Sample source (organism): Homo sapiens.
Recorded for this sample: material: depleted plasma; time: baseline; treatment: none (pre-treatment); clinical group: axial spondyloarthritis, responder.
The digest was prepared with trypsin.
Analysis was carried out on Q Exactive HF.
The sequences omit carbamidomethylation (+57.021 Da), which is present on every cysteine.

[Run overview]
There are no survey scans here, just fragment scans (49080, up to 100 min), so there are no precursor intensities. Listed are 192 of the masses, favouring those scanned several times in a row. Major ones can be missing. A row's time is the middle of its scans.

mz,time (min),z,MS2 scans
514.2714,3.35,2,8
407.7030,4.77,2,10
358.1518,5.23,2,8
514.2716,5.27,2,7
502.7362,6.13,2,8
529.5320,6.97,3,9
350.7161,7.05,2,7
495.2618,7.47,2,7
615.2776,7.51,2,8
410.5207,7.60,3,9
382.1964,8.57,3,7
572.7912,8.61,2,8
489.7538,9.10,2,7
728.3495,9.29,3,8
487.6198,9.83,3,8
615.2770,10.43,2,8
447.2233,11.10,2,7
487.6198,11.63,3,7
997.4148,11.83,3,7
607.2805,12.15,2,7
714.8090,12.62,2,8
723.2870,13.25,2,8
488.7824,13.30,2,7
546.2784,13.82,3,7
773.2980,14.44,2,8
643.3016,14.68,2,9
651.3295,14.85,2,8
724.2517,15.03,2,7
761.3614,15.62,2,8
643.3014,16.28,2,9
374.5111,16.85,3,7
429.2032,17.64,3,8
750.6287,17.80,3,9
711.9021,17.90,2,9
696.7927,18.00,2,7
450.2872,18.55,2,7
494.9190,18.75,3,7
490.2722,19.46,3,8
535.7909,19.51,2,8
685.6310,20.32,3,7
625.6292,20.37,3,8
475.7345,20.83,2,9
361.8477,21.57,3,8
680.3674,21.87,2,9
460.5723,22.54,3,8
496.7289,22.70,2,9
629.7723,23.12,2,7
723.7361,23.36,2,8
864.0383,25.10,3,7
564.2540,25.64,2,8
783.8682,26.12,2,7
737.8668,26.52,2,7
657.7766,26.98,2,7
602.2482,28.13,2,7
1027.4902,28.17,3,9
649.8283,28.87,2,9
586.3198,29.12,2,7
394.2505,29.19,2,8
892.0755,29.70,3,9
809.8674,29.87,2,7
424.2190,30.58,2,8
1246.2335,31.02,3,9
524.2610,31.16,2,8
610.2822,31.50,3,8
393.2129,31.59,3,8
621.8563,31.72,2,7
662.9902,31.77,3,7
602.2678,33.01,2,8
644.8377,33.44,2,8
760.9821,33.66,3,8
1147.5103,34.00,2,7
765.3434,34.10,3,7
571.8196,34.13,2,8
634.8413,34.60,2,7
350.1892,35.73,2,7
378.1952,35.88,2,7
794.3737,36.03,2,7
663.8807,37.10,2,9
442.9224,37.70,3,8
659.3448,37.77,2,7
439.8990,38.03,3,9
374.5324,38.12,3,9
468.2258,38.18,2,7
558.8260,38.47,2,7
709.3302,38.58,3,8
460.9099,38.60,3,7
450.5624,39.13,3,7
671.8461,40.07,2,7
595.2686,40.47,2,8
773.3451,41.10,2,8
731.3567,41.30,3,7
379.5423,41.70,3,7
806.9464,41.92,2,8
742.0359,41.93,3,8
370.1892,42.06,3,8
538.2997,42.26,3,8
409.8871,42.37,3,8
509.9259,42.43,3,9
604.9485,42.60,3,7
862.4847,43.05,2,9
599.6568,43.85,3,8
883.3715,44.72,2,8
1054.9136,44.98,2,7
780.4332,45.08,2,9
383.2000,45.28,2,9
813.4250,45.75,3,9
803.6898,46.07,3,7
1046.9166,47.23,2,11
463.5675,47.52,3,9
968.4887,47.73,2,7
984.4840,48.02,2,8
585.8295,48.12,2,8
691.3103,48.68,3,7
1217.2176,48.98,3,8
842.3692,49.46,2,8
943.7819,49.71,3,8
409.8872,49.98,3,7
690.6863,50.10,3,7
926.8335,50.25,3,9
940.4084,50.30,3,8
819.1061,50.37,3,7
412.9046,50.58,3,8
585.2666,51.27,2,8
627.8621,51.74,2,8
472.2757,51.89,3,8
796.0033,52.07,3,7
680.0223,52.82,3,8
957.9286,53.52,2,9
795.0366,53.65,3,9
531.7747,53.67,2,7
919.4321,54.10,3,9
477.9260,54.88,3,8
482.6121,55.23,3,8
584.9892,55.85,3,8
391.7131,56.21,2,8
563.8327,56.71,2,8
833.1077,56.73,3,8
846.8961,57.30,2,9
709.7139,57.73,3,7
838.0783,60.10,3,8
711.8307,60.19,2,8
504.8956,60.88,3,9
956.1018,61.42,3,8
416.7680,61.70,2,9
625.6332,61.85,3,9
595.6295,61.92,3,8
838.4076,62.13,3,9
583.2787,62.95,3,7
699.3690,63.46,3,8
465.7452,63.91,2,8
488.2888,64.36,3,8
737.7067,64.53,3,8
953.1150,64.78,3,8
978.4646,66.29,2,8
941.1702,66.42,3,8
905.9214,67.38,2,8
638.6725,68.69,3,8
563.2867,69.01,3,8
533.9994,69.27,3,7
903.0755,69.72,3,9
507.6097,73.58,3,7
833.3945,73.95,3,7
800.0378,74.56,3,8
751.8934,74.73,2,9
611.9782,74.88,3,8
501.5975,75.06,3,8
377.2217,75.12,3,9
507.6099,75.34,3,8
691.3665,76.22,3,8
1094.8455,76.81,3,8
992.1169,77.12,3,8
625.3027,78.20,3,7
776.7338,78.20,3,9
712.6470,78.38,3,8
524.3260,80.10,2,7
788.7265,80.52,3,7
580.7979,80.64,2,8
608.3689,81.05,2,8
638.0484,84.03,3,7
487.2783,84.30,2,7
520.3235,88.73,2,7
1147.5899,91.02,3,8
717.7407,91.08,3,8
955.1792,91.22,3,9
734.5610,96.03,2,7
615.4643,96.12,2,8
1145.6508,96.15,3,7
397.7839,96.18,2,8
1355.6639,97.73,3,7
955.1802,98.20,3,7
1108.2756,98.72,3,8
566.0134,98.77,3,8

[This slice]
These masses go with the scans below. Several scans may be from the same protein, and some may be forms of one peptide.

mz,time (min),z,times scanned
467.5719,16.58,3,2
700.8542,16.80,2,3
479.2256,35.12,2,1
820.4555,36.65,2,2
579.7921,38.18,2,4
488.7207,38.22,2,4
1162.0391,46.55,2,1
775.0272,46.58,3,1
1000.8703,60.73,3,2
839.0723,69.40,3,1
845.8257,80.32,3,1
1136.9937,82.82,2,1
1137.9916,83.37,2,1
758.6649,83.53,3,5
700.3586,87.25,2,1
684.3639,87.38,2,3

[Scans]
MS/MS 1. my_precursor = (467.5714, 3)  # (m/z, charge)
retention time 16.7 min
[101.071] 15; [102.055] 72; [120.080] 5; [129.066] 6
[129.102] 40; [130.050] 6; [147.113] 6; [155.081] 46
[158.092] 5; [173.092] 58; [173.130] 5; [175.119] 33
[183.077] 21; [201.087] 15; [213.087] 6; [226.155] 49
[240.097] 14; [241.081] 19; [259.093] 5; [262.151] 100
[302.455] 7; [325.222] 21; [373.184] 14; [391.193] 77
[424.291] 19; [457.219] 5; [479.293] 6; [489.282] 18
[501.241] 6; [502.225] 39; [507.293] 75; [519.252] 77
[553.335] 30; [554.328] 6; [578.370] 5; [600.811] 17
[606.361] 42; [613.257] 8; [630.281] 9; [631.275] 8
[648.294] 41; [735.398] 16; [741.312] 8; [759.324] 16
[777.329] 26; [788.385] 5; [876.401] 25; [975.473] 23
ID: EAPKVVEEQESR (almost certain, 99%)
Fragment annotation:
y1	175.119
y2	262.151
y3	391.193
y4	519.252
y5	648.294
y6	777.329
y7	876.401
y8	975.473
y10^2	600.811
b2	201.087
y1-NH3	158.092
y3-H2O	373.184
y4-H2O	501.241
y4-NH3	502.225
y5-H2O	630.281
y6-H2O	759.324
b2-H2O	183.077
b5-H2O	507.293
b6-H2O	606.361
b7-H2O	735.398
a1	102.055
a2	173.092
internal PK	226.155
internal EE-H2O	241.081
internal EE	259.093
internal PKV	325.222
internal PKVV	424.291
internal PKVVE	553.335
Q immonium	101.071

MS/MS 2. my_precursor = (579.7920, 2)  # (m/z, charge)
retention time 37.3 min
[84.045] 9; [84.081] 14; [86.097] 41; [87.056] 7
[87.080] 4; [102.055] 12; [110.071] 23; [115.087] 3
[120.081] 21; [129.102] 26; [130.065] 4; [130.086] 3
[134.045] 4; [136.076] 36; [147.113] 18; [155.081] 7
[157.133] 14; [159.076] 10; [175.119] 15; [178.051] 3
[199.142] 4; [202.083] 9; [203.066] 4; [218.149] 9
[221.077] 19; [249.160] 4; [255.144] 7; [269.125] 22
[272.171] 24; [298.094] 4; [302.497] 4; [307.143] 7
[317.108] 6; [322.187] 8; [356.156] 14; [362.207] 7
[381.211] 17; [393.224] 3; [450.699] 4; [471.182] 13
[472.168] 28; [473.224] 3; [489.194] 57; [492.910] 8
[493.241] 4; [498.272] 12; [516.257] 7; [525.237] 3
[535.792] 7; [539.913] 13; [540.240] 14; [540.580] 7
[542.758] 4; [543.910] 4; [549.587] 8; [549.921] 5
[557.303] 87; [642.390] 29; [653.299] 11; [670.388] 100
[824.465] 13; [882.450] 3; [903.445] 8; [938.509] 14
ID: GRTLEIPGNSD (almost certain, 99%)
Fragment annotation:
y1	134.045
y2	221.077
y5	489.194
b5	557.303
b6	670.388
b8	824.465
b9	938.509
y2-H2O	203.066
y3-H2O	317.108
y5-H2O	471.182
y5-NH3	472.168
a6	642.390
internal PG	155.081
internal NS	202.083
internal PGN	269.125
internal PGNS	356.156
E-H2O immonium	84.045
L/I immonium	86.097
N immonium	87.056
E immonium	102.055

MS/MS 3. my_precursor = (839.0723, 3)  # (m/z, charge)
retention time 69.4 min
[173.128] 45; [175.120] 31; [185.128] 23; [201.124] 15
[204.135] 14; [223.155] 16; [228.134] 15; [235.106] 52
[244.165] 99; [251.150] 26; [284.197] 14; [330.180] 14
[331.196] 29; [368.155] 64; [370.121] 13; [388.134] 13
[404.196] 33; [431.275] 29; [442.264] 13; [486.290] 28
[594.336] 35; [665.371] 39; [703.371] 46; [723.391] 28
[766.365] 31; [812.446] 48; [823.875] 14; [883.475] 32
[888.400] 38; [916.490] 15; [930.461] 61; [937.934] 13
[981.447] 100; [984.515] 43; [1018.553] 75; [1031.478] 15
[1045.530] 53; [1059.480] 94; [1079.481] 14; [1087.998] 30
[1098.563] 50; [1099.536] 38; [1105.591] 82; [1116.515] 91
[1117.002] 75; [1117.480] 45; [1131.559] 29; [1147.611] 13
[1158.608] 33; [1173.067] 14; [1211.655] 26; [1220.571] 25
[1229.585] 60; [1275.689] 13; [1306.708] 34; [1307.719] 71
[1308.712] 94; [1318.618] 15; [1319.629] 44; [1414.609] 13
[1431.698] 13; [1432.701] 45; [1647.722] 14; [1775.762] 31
ID: GLLGGGVSVEDCCLNTAFAYQKR (almost certain, 99%)
Fragment annotation:
y1	175.120
y3	431.275
y4	594.336
y5	665.371
y6	812.446
y7	883.475
y9	1098.563
y10	1211.655
y12^2	766.365
y13^2	823.875
y14	1775.762
y14^2	888.400
y15^2	937.934
y16^2	981.447
y18^2	1059.480
y19^2	1087.998
y20^2	1116.515
y21^2	1173.067
y22^2	1229.585
b3	284.197
b11	984.515
y19-NH3^2	1079.481
y22-H2O^2	1220.571
internal LGG	228.134

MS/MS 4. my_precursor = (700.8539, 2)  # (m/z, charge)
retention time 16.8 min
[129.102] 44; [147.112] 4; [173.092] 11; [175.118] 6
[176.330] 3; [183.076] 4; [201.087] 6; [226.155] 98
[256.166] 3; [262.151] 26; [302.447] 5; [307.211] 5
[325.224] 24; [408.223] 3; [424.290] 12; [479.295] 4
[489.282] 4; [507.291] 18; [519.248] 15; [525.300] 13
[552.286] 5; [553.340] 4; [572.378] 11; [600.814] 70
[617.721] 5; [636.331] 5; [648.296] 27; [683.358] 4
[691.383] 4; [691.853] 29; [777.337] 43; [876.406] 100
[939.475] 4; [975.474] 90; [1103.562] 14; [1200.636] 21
The same neutral mass as scan 1, in a different charge state and at about the same time. Shared peaks include scan 1's y1, y2, y4, y5, y6, y7, y8 and y10^2.
ID: EAPKVVEEQESR (almost certain, 99%)
Fragment annotation:
y1	175.118
y2	262.151
y4	519.248
y5	648.296
y6	777.337
y7	876.406
y8	975.474
y9	1103.562
y9^2	552.286
y10	1200.636
y10^2	600.814
y11^2	636.331
b2	201.087
b5	525.300
b2-H2O	183.076
b4-H2O	408.223
b5-H2O	507.291
a2	173.092
precursor-H2O^2	691.853
internal PK	226.155
internal PKV	325.224
internal PKVV	424.290

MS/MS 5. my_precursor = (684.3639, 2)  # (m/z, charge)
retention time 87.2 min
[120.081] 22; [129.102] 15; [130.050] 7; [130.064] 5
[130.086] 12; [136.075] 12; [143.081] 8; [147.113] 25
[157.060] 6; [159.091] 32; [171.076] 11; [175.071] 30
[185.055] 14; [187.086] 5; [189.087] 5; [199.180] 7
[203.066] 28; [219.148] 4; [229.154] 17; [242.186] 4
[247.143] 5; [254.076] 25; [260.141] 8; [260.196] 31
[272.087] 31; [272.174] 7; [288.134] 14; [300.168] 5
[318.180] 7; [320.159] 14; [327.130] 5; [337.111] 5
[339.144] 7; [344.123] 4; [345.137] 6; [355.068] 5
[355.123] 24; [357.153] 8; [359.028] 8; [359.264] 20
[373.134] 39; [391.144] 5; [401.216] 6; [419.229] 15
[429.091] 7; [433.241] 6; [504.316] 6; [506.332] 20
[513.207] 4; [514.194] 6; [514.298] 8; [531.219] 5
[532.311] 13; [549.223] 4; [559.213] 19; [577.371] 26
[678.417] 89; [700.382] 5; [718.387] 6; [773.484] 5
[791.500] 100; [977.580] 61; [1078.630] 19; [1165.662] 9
ID: DSSTWLTAFVLK (almost certain, 99%)
Fragment annotation:
y1	147.113
y2	260.196
y3	359.264
y4	506.332
y5	577.371
y6	678.417
y7	791.500
y8	977.580
y9	1078.630
y10	1165.662
b2	203.066
b4	391.144
y1-H2O	129.102
y1-NH3	130.086
y2-H2O	242.186
y7-H2O	773.484
b2-H2O	185.055
b3-H2O	272.087
b4-H2O	373.134
b5-H2O	559.213
a2	175.071
internal ST-H2O	171.076
internal ST	189.087
internal FV-CO	219.148
internal FV	247.143
internal TW-CO	260.141
internal WL-CO	272.174
internal TW	288.134
internal WL	300.168
internal AFV	318.180
internal TAF	320.159
internal TWL	401.216
internal TAFV	419.229
internal LTAF	433.241
F immonium	120.081
W immonium	159.091

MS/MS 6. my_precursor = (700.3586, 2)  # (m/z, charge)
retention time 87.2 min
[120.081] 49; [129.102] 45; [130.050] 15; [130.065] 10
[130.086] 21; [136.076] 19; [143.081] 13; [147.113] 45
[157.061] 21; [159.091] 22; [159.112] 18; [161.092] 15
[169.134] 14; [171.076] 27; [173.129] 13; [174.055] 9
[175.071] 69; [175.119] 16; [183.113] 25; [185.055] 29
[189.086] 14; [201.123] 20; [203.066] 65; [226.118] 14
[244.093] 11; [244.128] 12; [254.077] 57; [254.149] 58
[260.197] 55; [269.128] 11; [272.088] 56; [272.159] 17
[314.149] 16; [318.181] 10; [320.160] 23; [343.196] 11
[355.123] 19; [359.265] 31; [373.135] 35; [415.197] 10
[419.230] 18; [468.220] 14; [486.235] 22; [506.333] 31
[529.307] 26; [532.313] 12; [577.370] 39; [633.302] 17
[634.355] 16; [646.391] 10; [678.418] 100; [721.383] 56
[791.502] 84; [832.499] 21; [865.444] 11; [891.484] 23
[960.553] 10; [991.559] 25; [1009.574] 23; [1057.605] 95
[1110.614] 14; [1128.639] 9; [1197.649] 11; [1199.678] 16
Relative to scan 5, the neutral mass is about 31.99 Da heavier. Shared peaks include scan 5's b2, y1, y2, y3, y4, y5, y6 and y7. Shifted by that mass: scan 5's y8 to 1009.574, y9 to 1110.614, y10 to 1197.649.
ID: DSSTW[Dioxidation]LTAFVLK (highly likely, 90%)
Fragment annotation:
y1	147.113
y2	260.197
y3	359.265
y4	506.333
y5	577.370
y6	678.418
y7	791.502
y8	1009.574
y9	1110.614
y10	1197.649
b2	203.066
y1-H2O	129.102
y1-NH3	130.086
y8-H2O	991.559
b2-H2O	185.055
b3-H2O	272.088
b4-H2O	373.135
a2	175.071
internal ST-CO	161.092
internal ST-H2O	171.076
internal ST	189.086
internal AFV	318.181
internal TAF	320.160
internal TAFV	419.230
F immonium	120.081
W immonium	159.091

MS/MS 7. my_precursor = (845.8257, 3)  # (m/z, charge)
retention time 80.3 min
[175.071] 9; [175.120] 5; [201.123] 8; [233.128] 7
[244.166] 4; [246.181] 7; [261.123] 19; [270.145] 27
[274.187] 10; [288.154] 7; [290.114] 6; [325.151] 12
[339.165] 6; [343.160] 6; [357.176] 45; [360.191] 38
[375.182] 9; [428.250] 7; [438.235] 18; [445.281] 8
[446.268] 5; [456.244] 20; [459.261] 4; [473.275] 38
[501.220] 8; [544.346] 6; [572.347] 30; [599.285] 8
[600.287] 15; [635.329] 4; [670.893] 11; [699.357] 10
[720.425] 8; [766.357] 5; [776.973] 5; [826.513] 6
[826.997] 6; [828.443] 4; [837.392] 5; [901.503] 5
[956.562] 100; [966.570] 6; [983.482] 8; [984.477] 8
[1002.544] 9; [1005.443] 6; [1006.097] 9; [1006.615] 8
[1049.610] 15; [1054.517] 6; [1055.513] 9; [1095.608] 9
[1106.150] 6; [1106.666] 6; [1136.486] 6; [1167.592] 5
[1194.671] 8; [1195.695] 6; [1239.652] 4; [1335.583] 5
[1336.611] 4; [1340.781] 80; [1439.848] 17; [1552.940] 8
ID: MAGLNCGVSIALLGVLLLGAARLPR (about even, 40%)
Fragment annotation:
y1	175.120

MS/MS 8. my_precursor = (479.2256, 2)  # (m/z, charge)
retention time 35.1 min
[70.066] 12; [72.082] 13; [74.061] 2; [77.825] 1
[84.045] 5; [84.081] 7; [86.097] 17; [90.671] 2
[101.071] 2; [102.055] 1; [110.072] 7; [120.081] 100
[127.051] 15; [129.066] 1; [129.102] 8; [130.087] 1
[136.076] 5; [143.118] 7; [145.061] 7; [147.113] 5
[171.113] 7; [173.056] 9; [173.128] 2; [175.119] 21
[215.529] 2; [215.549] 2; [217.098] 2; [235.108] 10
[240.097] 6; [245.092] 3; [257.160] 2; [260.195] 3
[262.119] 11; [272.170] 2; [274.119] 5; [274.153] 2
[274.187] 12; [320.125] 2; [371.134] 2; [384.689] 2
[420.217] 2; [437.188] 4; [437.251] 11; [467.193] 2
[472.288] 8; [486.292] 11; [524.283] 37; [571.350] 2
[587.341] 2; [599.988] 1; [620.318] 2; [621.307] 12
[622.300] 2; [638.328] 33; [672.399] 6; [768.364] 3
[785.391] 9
ID: GDFNSYVR (almost certain, 99%)
Fragment annotation:
y1	175.119
y2	274.187
y3	437.251
y4	524.283
y5	638.328
y6	785.391
b2	173.056
b3	320.125
y2-NH3	257.160
y5-H2O	620.318
y6-NH3	768.364
y6-NH3^2	384.689
a2	145.061
internal FN	262.119
V immonium	72.082
F immonium	120.081
Y immonium	136.076

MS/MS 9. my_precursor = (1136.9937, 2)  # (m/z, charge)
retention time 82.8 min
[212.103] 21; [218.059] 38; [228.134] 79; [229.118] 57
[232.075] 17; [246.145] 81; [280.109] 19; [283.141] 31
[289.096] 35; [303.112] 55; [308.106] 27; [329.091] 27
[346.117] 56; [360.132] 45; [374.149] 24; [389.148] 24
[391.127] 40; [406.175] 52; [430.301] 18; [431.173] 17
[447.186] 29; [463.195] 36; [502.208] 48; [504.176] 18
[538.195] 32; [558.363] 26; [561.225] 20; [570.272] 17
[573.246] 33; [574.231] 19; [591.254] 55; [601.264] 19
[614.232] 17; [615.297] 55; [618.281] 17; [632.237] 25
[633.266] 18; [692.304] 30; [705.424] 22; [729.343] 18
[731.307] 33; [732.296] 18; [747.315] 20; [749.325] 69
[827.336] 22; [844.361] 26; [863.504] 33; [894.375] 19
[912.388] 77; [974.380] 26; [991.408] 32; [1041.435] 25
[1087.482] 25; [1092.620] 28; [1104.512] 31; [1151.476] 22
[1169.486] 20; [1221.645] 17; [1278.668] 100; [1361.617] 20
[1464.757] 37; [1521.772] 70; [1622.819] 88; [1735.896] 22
ID: AACAQLNDFLQEYGTQGCQV (highly likely, 90%)
Fragment annotation:
y2	246.145
y3	406.175
y4	463.195
y5	591.254
y6	692.304
y7	749.325
y8	912.388
y9	1041.435
y10	1169.486
b3	303.112
b4	374.149
b5	502.208
b6	615.297
b8	844.361
b10	1104.512
b12	1361.617
y2-H2O	228.134
y2-NH3	229.118
y3-NH3	389.148
y5-NH3	574.231
y7-H2O	731.307
y7-NH3	732.296
y8-H2O	894.375
y10-H2O	1151.476
b8-NH3	827.336
b10-NH3	1087.482
internal GC	218.059
internal AC	232.075
internal CQ	289.096
internal QGC	346.117
internal CAQ	360.132
internal ACAQ	431.173

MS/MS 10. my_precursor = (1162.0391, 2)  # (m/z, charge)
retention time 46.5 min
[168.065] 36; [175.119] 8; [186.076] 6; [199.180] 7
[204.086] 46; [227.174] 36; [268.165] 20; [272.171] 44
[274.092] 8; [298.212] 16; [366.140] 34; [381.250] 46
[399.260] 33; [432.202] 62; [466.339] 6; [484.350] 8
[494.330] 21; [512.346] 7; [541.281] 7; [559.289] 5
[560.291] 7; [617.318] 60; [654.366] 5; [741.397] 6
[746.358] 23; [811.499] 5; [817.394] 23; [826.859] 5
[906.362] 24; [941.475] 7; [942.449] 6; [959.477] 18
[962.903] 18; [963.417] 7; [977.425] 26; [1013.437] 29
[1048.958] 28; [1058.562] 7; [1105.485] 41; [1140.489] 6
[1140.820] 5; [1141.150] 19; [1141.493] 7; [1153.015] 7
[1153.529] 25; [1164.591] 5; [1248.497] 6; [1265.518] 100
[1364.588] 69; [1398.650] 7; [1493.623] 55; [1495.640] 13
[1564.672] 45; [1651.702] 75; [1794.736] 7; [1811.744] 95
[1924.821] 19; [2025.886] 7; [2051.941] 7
ID: LLATLCSAEVCQCAEGKCPR (almost certain, 99%)
Fragment annotation:
y1	175.119
y2	272.171
y3	432.202
y4	560.291
y5	617.318
y6	746.358
y7	817.394
y8	977.425
y9	1105.485
y10	1265.518
y11	1364.588
y12	1493.623
y13	1564.672
y14	1651.702
y15	1811.744
y15^2	906.362
y16	1924.821
y16^2	962.903
y17	2025.886
y17^2	1013.437
y18^2	1048.958
b2	227.174
b3	298.212
b4	399.260
b5	512.346
b9	959.477
b10	1058.562
b18	2051.941
y10-NH3	1248.497
y15-NH3	1794.736
b4-H2O	381.250
b5-H2O	494.330
b6-H2O	654.366
b7-H2O	741.397
b9-H2O	941.475
a2	199.180
a5	484.350
precursor-H2O^2	1153.015
precursor-NH3^2	1153.529

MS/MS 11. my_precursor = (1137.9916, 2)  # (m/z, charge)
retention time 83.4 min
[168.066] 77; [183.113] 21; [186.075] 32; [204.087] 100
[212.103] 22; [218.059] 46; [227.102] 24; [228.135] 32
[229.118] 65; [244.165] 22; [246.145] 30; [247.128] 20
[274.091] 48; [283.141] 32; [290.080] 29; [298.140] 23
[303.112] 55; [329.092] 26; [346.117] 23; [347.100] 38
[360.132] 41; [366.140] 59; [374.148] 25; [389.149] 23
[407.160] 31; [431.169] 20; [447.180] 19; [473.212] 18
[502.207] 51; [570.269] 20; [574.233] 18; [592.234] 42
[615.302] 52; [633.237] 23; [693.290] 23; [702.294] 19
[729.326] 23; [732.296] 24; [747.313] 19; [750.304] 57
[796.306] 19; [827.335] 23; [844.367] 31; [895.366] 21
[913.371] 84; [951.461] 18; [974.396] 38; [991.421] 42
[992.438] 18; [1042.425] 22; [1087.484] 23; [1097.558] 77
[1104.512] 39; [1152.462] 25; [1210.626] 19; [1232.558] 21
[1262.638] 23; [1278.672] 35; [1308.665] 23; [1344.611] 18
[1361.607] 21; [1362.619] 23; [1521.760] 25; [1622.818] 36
ID: AACAQLNDFLQEYGTQGCQ[Deamidated]V as its M+1 isotope (highly likely, 90%)
Fragment annotation:
y2	247.128
y3	407.160
y5	592.234
y6	693.290
y7	750.304
y8	913.371
y9	1042.425
b3	303.112
b4	374.148
b5	502.207
b6	615.302
b7	729.326
b8	844.367
b9	991.421
b10	1104.512
b11	1232.558
b12	1361.607
y2-H2O	229.118
y3-H2O	389.149
y7-H2O	732.296
y8-H2O	895.366
y10-H2O	1152.462
b8-NH3	827.335
b9-NH3	974.396
b10-NH3	1087.484
b12-NH3	1344.611
internal QGC	346.117
internal GCQ[Deamidated]	347.100
internal CAQ	360.132
internal ACAQ	431.169
b12 isotope	1362.619

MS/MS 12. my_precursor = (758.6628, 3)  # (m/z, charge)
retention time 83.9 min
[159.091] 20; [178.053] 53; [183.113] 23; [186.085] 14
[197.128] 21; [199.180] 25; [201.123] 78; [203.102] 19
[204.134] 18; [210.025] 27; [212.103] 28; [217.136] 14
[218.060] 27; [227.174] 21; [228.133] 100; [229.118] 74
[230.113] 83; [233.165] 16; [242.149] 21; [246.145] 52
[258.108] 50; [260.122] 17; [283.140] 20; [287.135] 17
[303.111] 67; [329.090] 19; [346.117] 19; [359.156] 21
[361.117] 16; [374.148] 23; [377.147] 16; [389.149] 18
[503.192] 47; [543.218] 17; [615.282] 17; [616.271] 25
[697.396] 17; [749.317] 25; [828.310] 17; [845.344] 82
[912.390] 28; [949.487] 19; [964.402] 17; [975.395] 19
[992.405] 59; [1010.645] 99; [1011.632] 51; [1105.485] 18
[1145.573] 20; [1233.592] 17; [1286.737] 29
Compared with scan 9, the neutral mass is about 0.99 Da heavier. Shared peaks include scan 9's b3, b4, y2, y7 and y8. Shifted by that mass: scan 9's b5 to 503.192, b8 to 845.344, b10 to 1105.485.
ID: AACAQ[Deamidated]LNDFLQEYGTQGCQV (almost certain, 98%)
Fragment annotation:
y2	246.145
y7	749.317
y8	912.390
b3	303.111
b4	374.148
b5	503.192
b6	616.271
b8	845.344
b9	992.405
b10	1105.485
y2-H2O	228.133
y2-NH3	229.118
y3-NH3	389.149
b8-NH3	828.310
b9-NH3	975.395
internal GTQ	287.135
internal QGC	346.117
internal CAQ[Deamidated]	361.117
internal NDF	377.147

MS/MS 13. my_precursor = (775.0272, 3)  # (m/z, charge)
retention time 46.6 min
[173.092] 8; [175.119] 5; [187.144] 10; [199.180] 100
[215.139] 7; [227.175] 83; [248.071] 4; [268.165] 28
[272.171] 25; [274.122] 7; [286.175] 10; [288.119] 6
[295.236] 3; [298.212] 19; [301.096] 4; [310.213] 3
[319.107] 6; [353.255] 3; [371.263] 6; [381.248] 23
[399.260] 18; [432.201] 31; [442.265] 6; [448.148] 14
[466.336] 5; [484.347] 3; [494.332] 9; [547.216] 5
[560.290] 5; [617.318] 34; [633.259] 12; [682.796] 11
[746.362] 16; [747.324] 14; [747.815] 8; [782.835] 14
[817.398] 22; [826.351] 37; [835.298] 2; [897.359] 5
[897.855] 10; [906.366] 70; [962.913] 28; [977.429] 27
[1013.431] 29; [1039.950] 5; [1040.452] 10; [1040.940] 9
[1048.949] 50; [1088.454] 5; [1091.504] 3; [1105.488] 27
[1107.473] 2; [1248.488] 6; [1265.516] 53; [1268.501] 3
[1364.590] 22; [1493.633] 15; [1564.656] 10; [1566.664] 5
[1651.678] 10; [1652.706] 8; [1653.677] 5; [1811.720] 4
Same neutral mass as scan 10, in a different charge state and at about the same time. The peaks in common include scan 10's y11, y12, y13, y15, y15^2, y16^2, y17^2 and y18^2.
ID: LLATLCSAEVCQCAEGKCPR (almost certain, 99%)
Fragment annotation:
y1	175.119
y2	272.171
y3	432.201
y5	617.318
y6	746.362
y7	817.398
y8	977.429
y9	1105.488
y10	1265.516
y10^2	633.259
y11	1364.590
y11^2	682.796
y12	1493.633
y12^2	747.324
y13	1564.656
y13^2	782.835
y14^2	826.351
y15	1811.720
y15^2	906.366
y16^2	962.913
y17^2	1013.431
y18^2	1048.949
b2	227.175
b3	298.212
b4	399.260
y9-NH3	1088.454
y10-NH3	1248.488
y15-H2O^2	897.359
y15-NH3^2	897.855
y18-H2O^2	1039.950
b4-H2O	381.248
b5-H2O	494.332
a2	199.180
a4	371.263
internal AT	173.092
internal TL-CO	187.144
internal TL	215.139
internal CS	248.071
internal LAT-H2O	268.165
internal LC	274.122
internal LAT	286.175
internal SAE	288.119
internal CSA-H2O	301.096
internal CSA	319.107
internal CSAE	448.148
y18-H2O^2 isotope	1040.452

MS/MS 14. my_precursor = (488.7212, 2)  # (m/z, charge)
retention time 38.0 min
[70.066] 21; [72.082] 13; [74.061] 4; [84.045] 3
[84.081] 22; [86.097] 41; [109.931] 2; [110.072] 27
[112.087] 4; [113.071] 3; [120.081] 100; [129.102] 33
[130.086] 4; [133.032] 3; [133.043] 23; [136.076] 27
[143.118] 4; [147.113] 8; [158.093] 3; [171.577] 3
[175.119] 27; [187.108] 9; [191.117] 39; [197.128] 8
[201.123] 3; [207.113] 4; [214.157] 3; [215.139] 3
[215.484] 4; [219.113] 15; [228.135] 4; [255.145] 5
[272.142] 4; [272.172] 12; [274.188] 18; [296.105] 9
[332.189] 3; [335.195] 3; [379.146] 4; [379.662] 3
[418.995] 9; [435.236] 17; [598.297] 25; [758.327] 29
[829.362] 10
ID: FACYYPR (almost certain, 99%)
Fragment annotation:
y1	175.119
y2	272.172
y3	435.236
y4	598.297
y5	758.327
y5^2	379.662
y6	829.362
b2	219.113
b3	379.146
y1-NH3	158.093
y2-NH3	255.145
a2	191.117
P immonium	70.066
R-NH3 immonium	112.087
F immonium	120.081
C(cam) immonium	133.043
Y immonium	136.076

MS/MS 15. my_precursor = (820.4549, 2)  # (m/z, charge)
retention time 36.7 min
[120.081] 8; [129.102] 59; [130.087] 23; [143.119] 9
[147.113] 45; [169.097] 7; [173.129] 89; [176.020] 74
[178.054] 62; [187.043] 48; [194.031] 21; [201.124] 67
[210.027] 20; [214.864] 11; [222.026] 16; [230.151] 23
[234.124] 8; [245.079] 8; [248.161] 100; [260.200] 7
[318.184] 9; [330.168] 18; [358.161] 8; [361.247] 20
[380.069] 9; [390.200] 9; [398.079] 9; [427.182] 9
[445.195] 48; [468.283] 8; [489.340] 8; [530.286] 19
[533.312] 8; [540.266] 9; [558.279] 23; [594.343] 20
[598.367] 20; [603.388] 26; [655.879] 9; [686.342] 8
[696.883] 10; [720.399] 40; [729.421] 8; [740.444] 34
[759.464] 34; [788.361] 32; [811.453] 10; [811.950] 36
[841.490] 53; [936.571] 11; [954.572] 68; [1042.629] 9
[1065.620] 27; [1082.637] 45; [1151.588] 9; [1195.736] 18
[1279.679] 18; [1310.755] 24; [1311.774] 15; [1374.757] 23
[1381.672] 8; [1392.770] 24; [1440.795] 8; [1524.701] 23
ID: SLEDLQLTHNKITK (almost certain, 99%)
Fragment annotation:
y1	147.113
y2	248.161
y3	361.247
y4	489.340
y5	603.388
y6	740.444
y7	841.490
y8	954.572
y9	1082.637
y10	1195.736
y10^2	598.367
y11	1310.755
y11^2	655.879
y12^2	720.399
b2	201.124
b3	330.168
b4	445.195
b5	558.279
b6	686.342
b10	1151.588
b11	1279.679
b12	1392.770
b12^2	696.883
y1-H2O	129.102
y1-NH3	130.087
y2-H2O	230.151
y8-H2O	936.571
y9-NH3	1065.620
y9-NH3^2	533.312
b4-H2O	427.182
b5-H2O	540.266
b12-H2O	1374.757
a2	173.129
a5	530.286
precursor-H2O^2	811.453
precursor-NH3^2	811.950
internal ED	245.079
internal LED	358.161

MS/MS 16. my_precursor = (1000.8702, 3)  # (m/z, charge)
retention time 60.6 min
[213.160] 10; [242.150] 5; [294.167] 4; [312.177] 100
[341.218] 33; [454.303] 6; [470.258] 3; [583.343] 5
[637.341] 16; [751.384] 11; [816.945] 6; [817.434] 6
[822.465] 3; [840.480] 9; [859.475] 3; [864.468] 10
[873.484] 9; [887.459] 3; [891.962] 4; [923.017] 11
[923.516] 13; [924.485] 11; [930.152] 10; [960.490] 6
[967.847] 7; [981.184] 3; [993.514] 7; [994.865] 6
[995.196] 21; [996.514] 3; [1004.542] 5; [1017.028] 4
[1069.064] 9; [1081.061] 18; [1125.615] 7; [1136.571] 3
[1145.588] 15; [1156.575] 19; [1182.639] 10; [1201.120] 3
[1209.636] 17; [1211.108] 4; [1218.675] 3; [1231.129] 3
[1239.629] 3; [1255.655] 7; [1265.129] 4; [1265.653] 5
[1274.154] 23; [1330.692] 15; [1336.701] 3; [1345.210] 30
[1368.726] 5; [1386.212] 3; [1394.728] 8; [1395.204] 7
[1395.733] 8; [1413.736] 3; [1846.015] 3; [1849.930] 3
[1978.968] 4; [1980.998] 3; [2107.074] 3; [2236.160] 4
ID: VLQIEKEGAIHREELVYELNPLDHR (almost certain, 99%)
Fragment annotation:
y2	312.177
y5	637.341
y6	751.384
y7	864.468
y8	993.514
y9	1156.575
y10	1255.655
y11	1368.726
y14^2	891.962
y15^2	960.490
y16^2	1017.028
y18^2	1081.061
y19^2	1145.588
y20^2	1209.636
y21^2	1274.154
y22^2	1330.692
y22^3	887.459
y23^2	1394.728
y23^3	930.152
y24^3	967.847
b2	213.160
b3	341.218
b4	454.303
b5	583.343
b7	840.480
b11	1218.675
b14^2	816.945
b15^2	873.484
b16^2	923.017
b17^2	1004.542
b18^2	1069.064
b19^2	1125.615
b20^2	1182.639
b23^2	1345.210
b24^2	1413.736
y2-H2O	294.167
y19-H2O^2	1136.571
y20-NH3^2	1201.120
y21-H2O^2	1265.129
y21-NH3^2	1265.653
y23-NH3^2	1386.212
b7-H2O	822.465
b23-NH3^2	1336.701
precursor-H2O^3	994.865
precursor-NH3^3	995.196
internal LQ	242.150
b16^2 isotope	923.516

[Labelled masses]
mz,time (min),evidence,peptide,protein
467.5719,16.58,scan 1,EAPKVVEEQESR,C4A (or a close relative)
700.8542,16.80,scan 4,EAPKVVEEQESR,C4A (or a close relative)
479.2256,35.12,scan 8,GDFNSYVR,C4A (or a close relative)
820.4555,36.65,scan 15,SLEDLQLTHNKITK,LUM
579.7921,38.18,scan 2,GRTLEIPGNSD,C4A (or a close relative)
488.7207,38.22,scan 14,FACYYPR,C4A (or a close relative)
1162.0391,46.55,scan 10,LLATLCSAEVCQCAEGKCPR,C4A (or a close relative)
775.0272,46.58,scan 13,LLATLCSAEVCQCAEGKCPR,C4A (or a close relative)
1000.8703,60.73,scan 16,VLQIEKEGAIHREELVYELNPLDHR,C4A (or a close relative)
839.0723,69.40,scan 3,GLLGGGVSVEDCCLNTAFAYQKR,CFP
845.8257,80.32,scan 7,MAGLNCGVSIALLGVLLLGAARLPR (only a guess),-
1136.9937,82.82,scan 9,AACAQLNDFLQEYGTQGCQV,C4A (or a close relative)
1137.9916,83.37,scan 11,AACAQLNDFLQEYGTQGCQ[Deamidated]V as its M+1 isotope,C4A (or a close relative)
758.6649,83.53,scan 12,AACAQ[Deamidated]LNDFLQEYGTQGCQV,C4A (or a close relative)
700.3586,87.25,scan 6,DSSTW[Dioxidation]LTAFVLK,C4A
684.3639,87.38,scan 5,DSSTWLTAFVLK,C4A

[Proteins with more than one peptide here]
- Scans 1, 2, 4, 5, 6, 8, 9, 10, 11, 12, 13, 14 and 16: 8 peptides of Complement C4-A (C4A, P0C0L4). These scans cover residues 930-965, 972-979, 1073-1084, 1454-1465, 1578-1597, 1616-1622 and 1725-1744 of its 1744 residues. 7 of the peptides could also come from a close relative.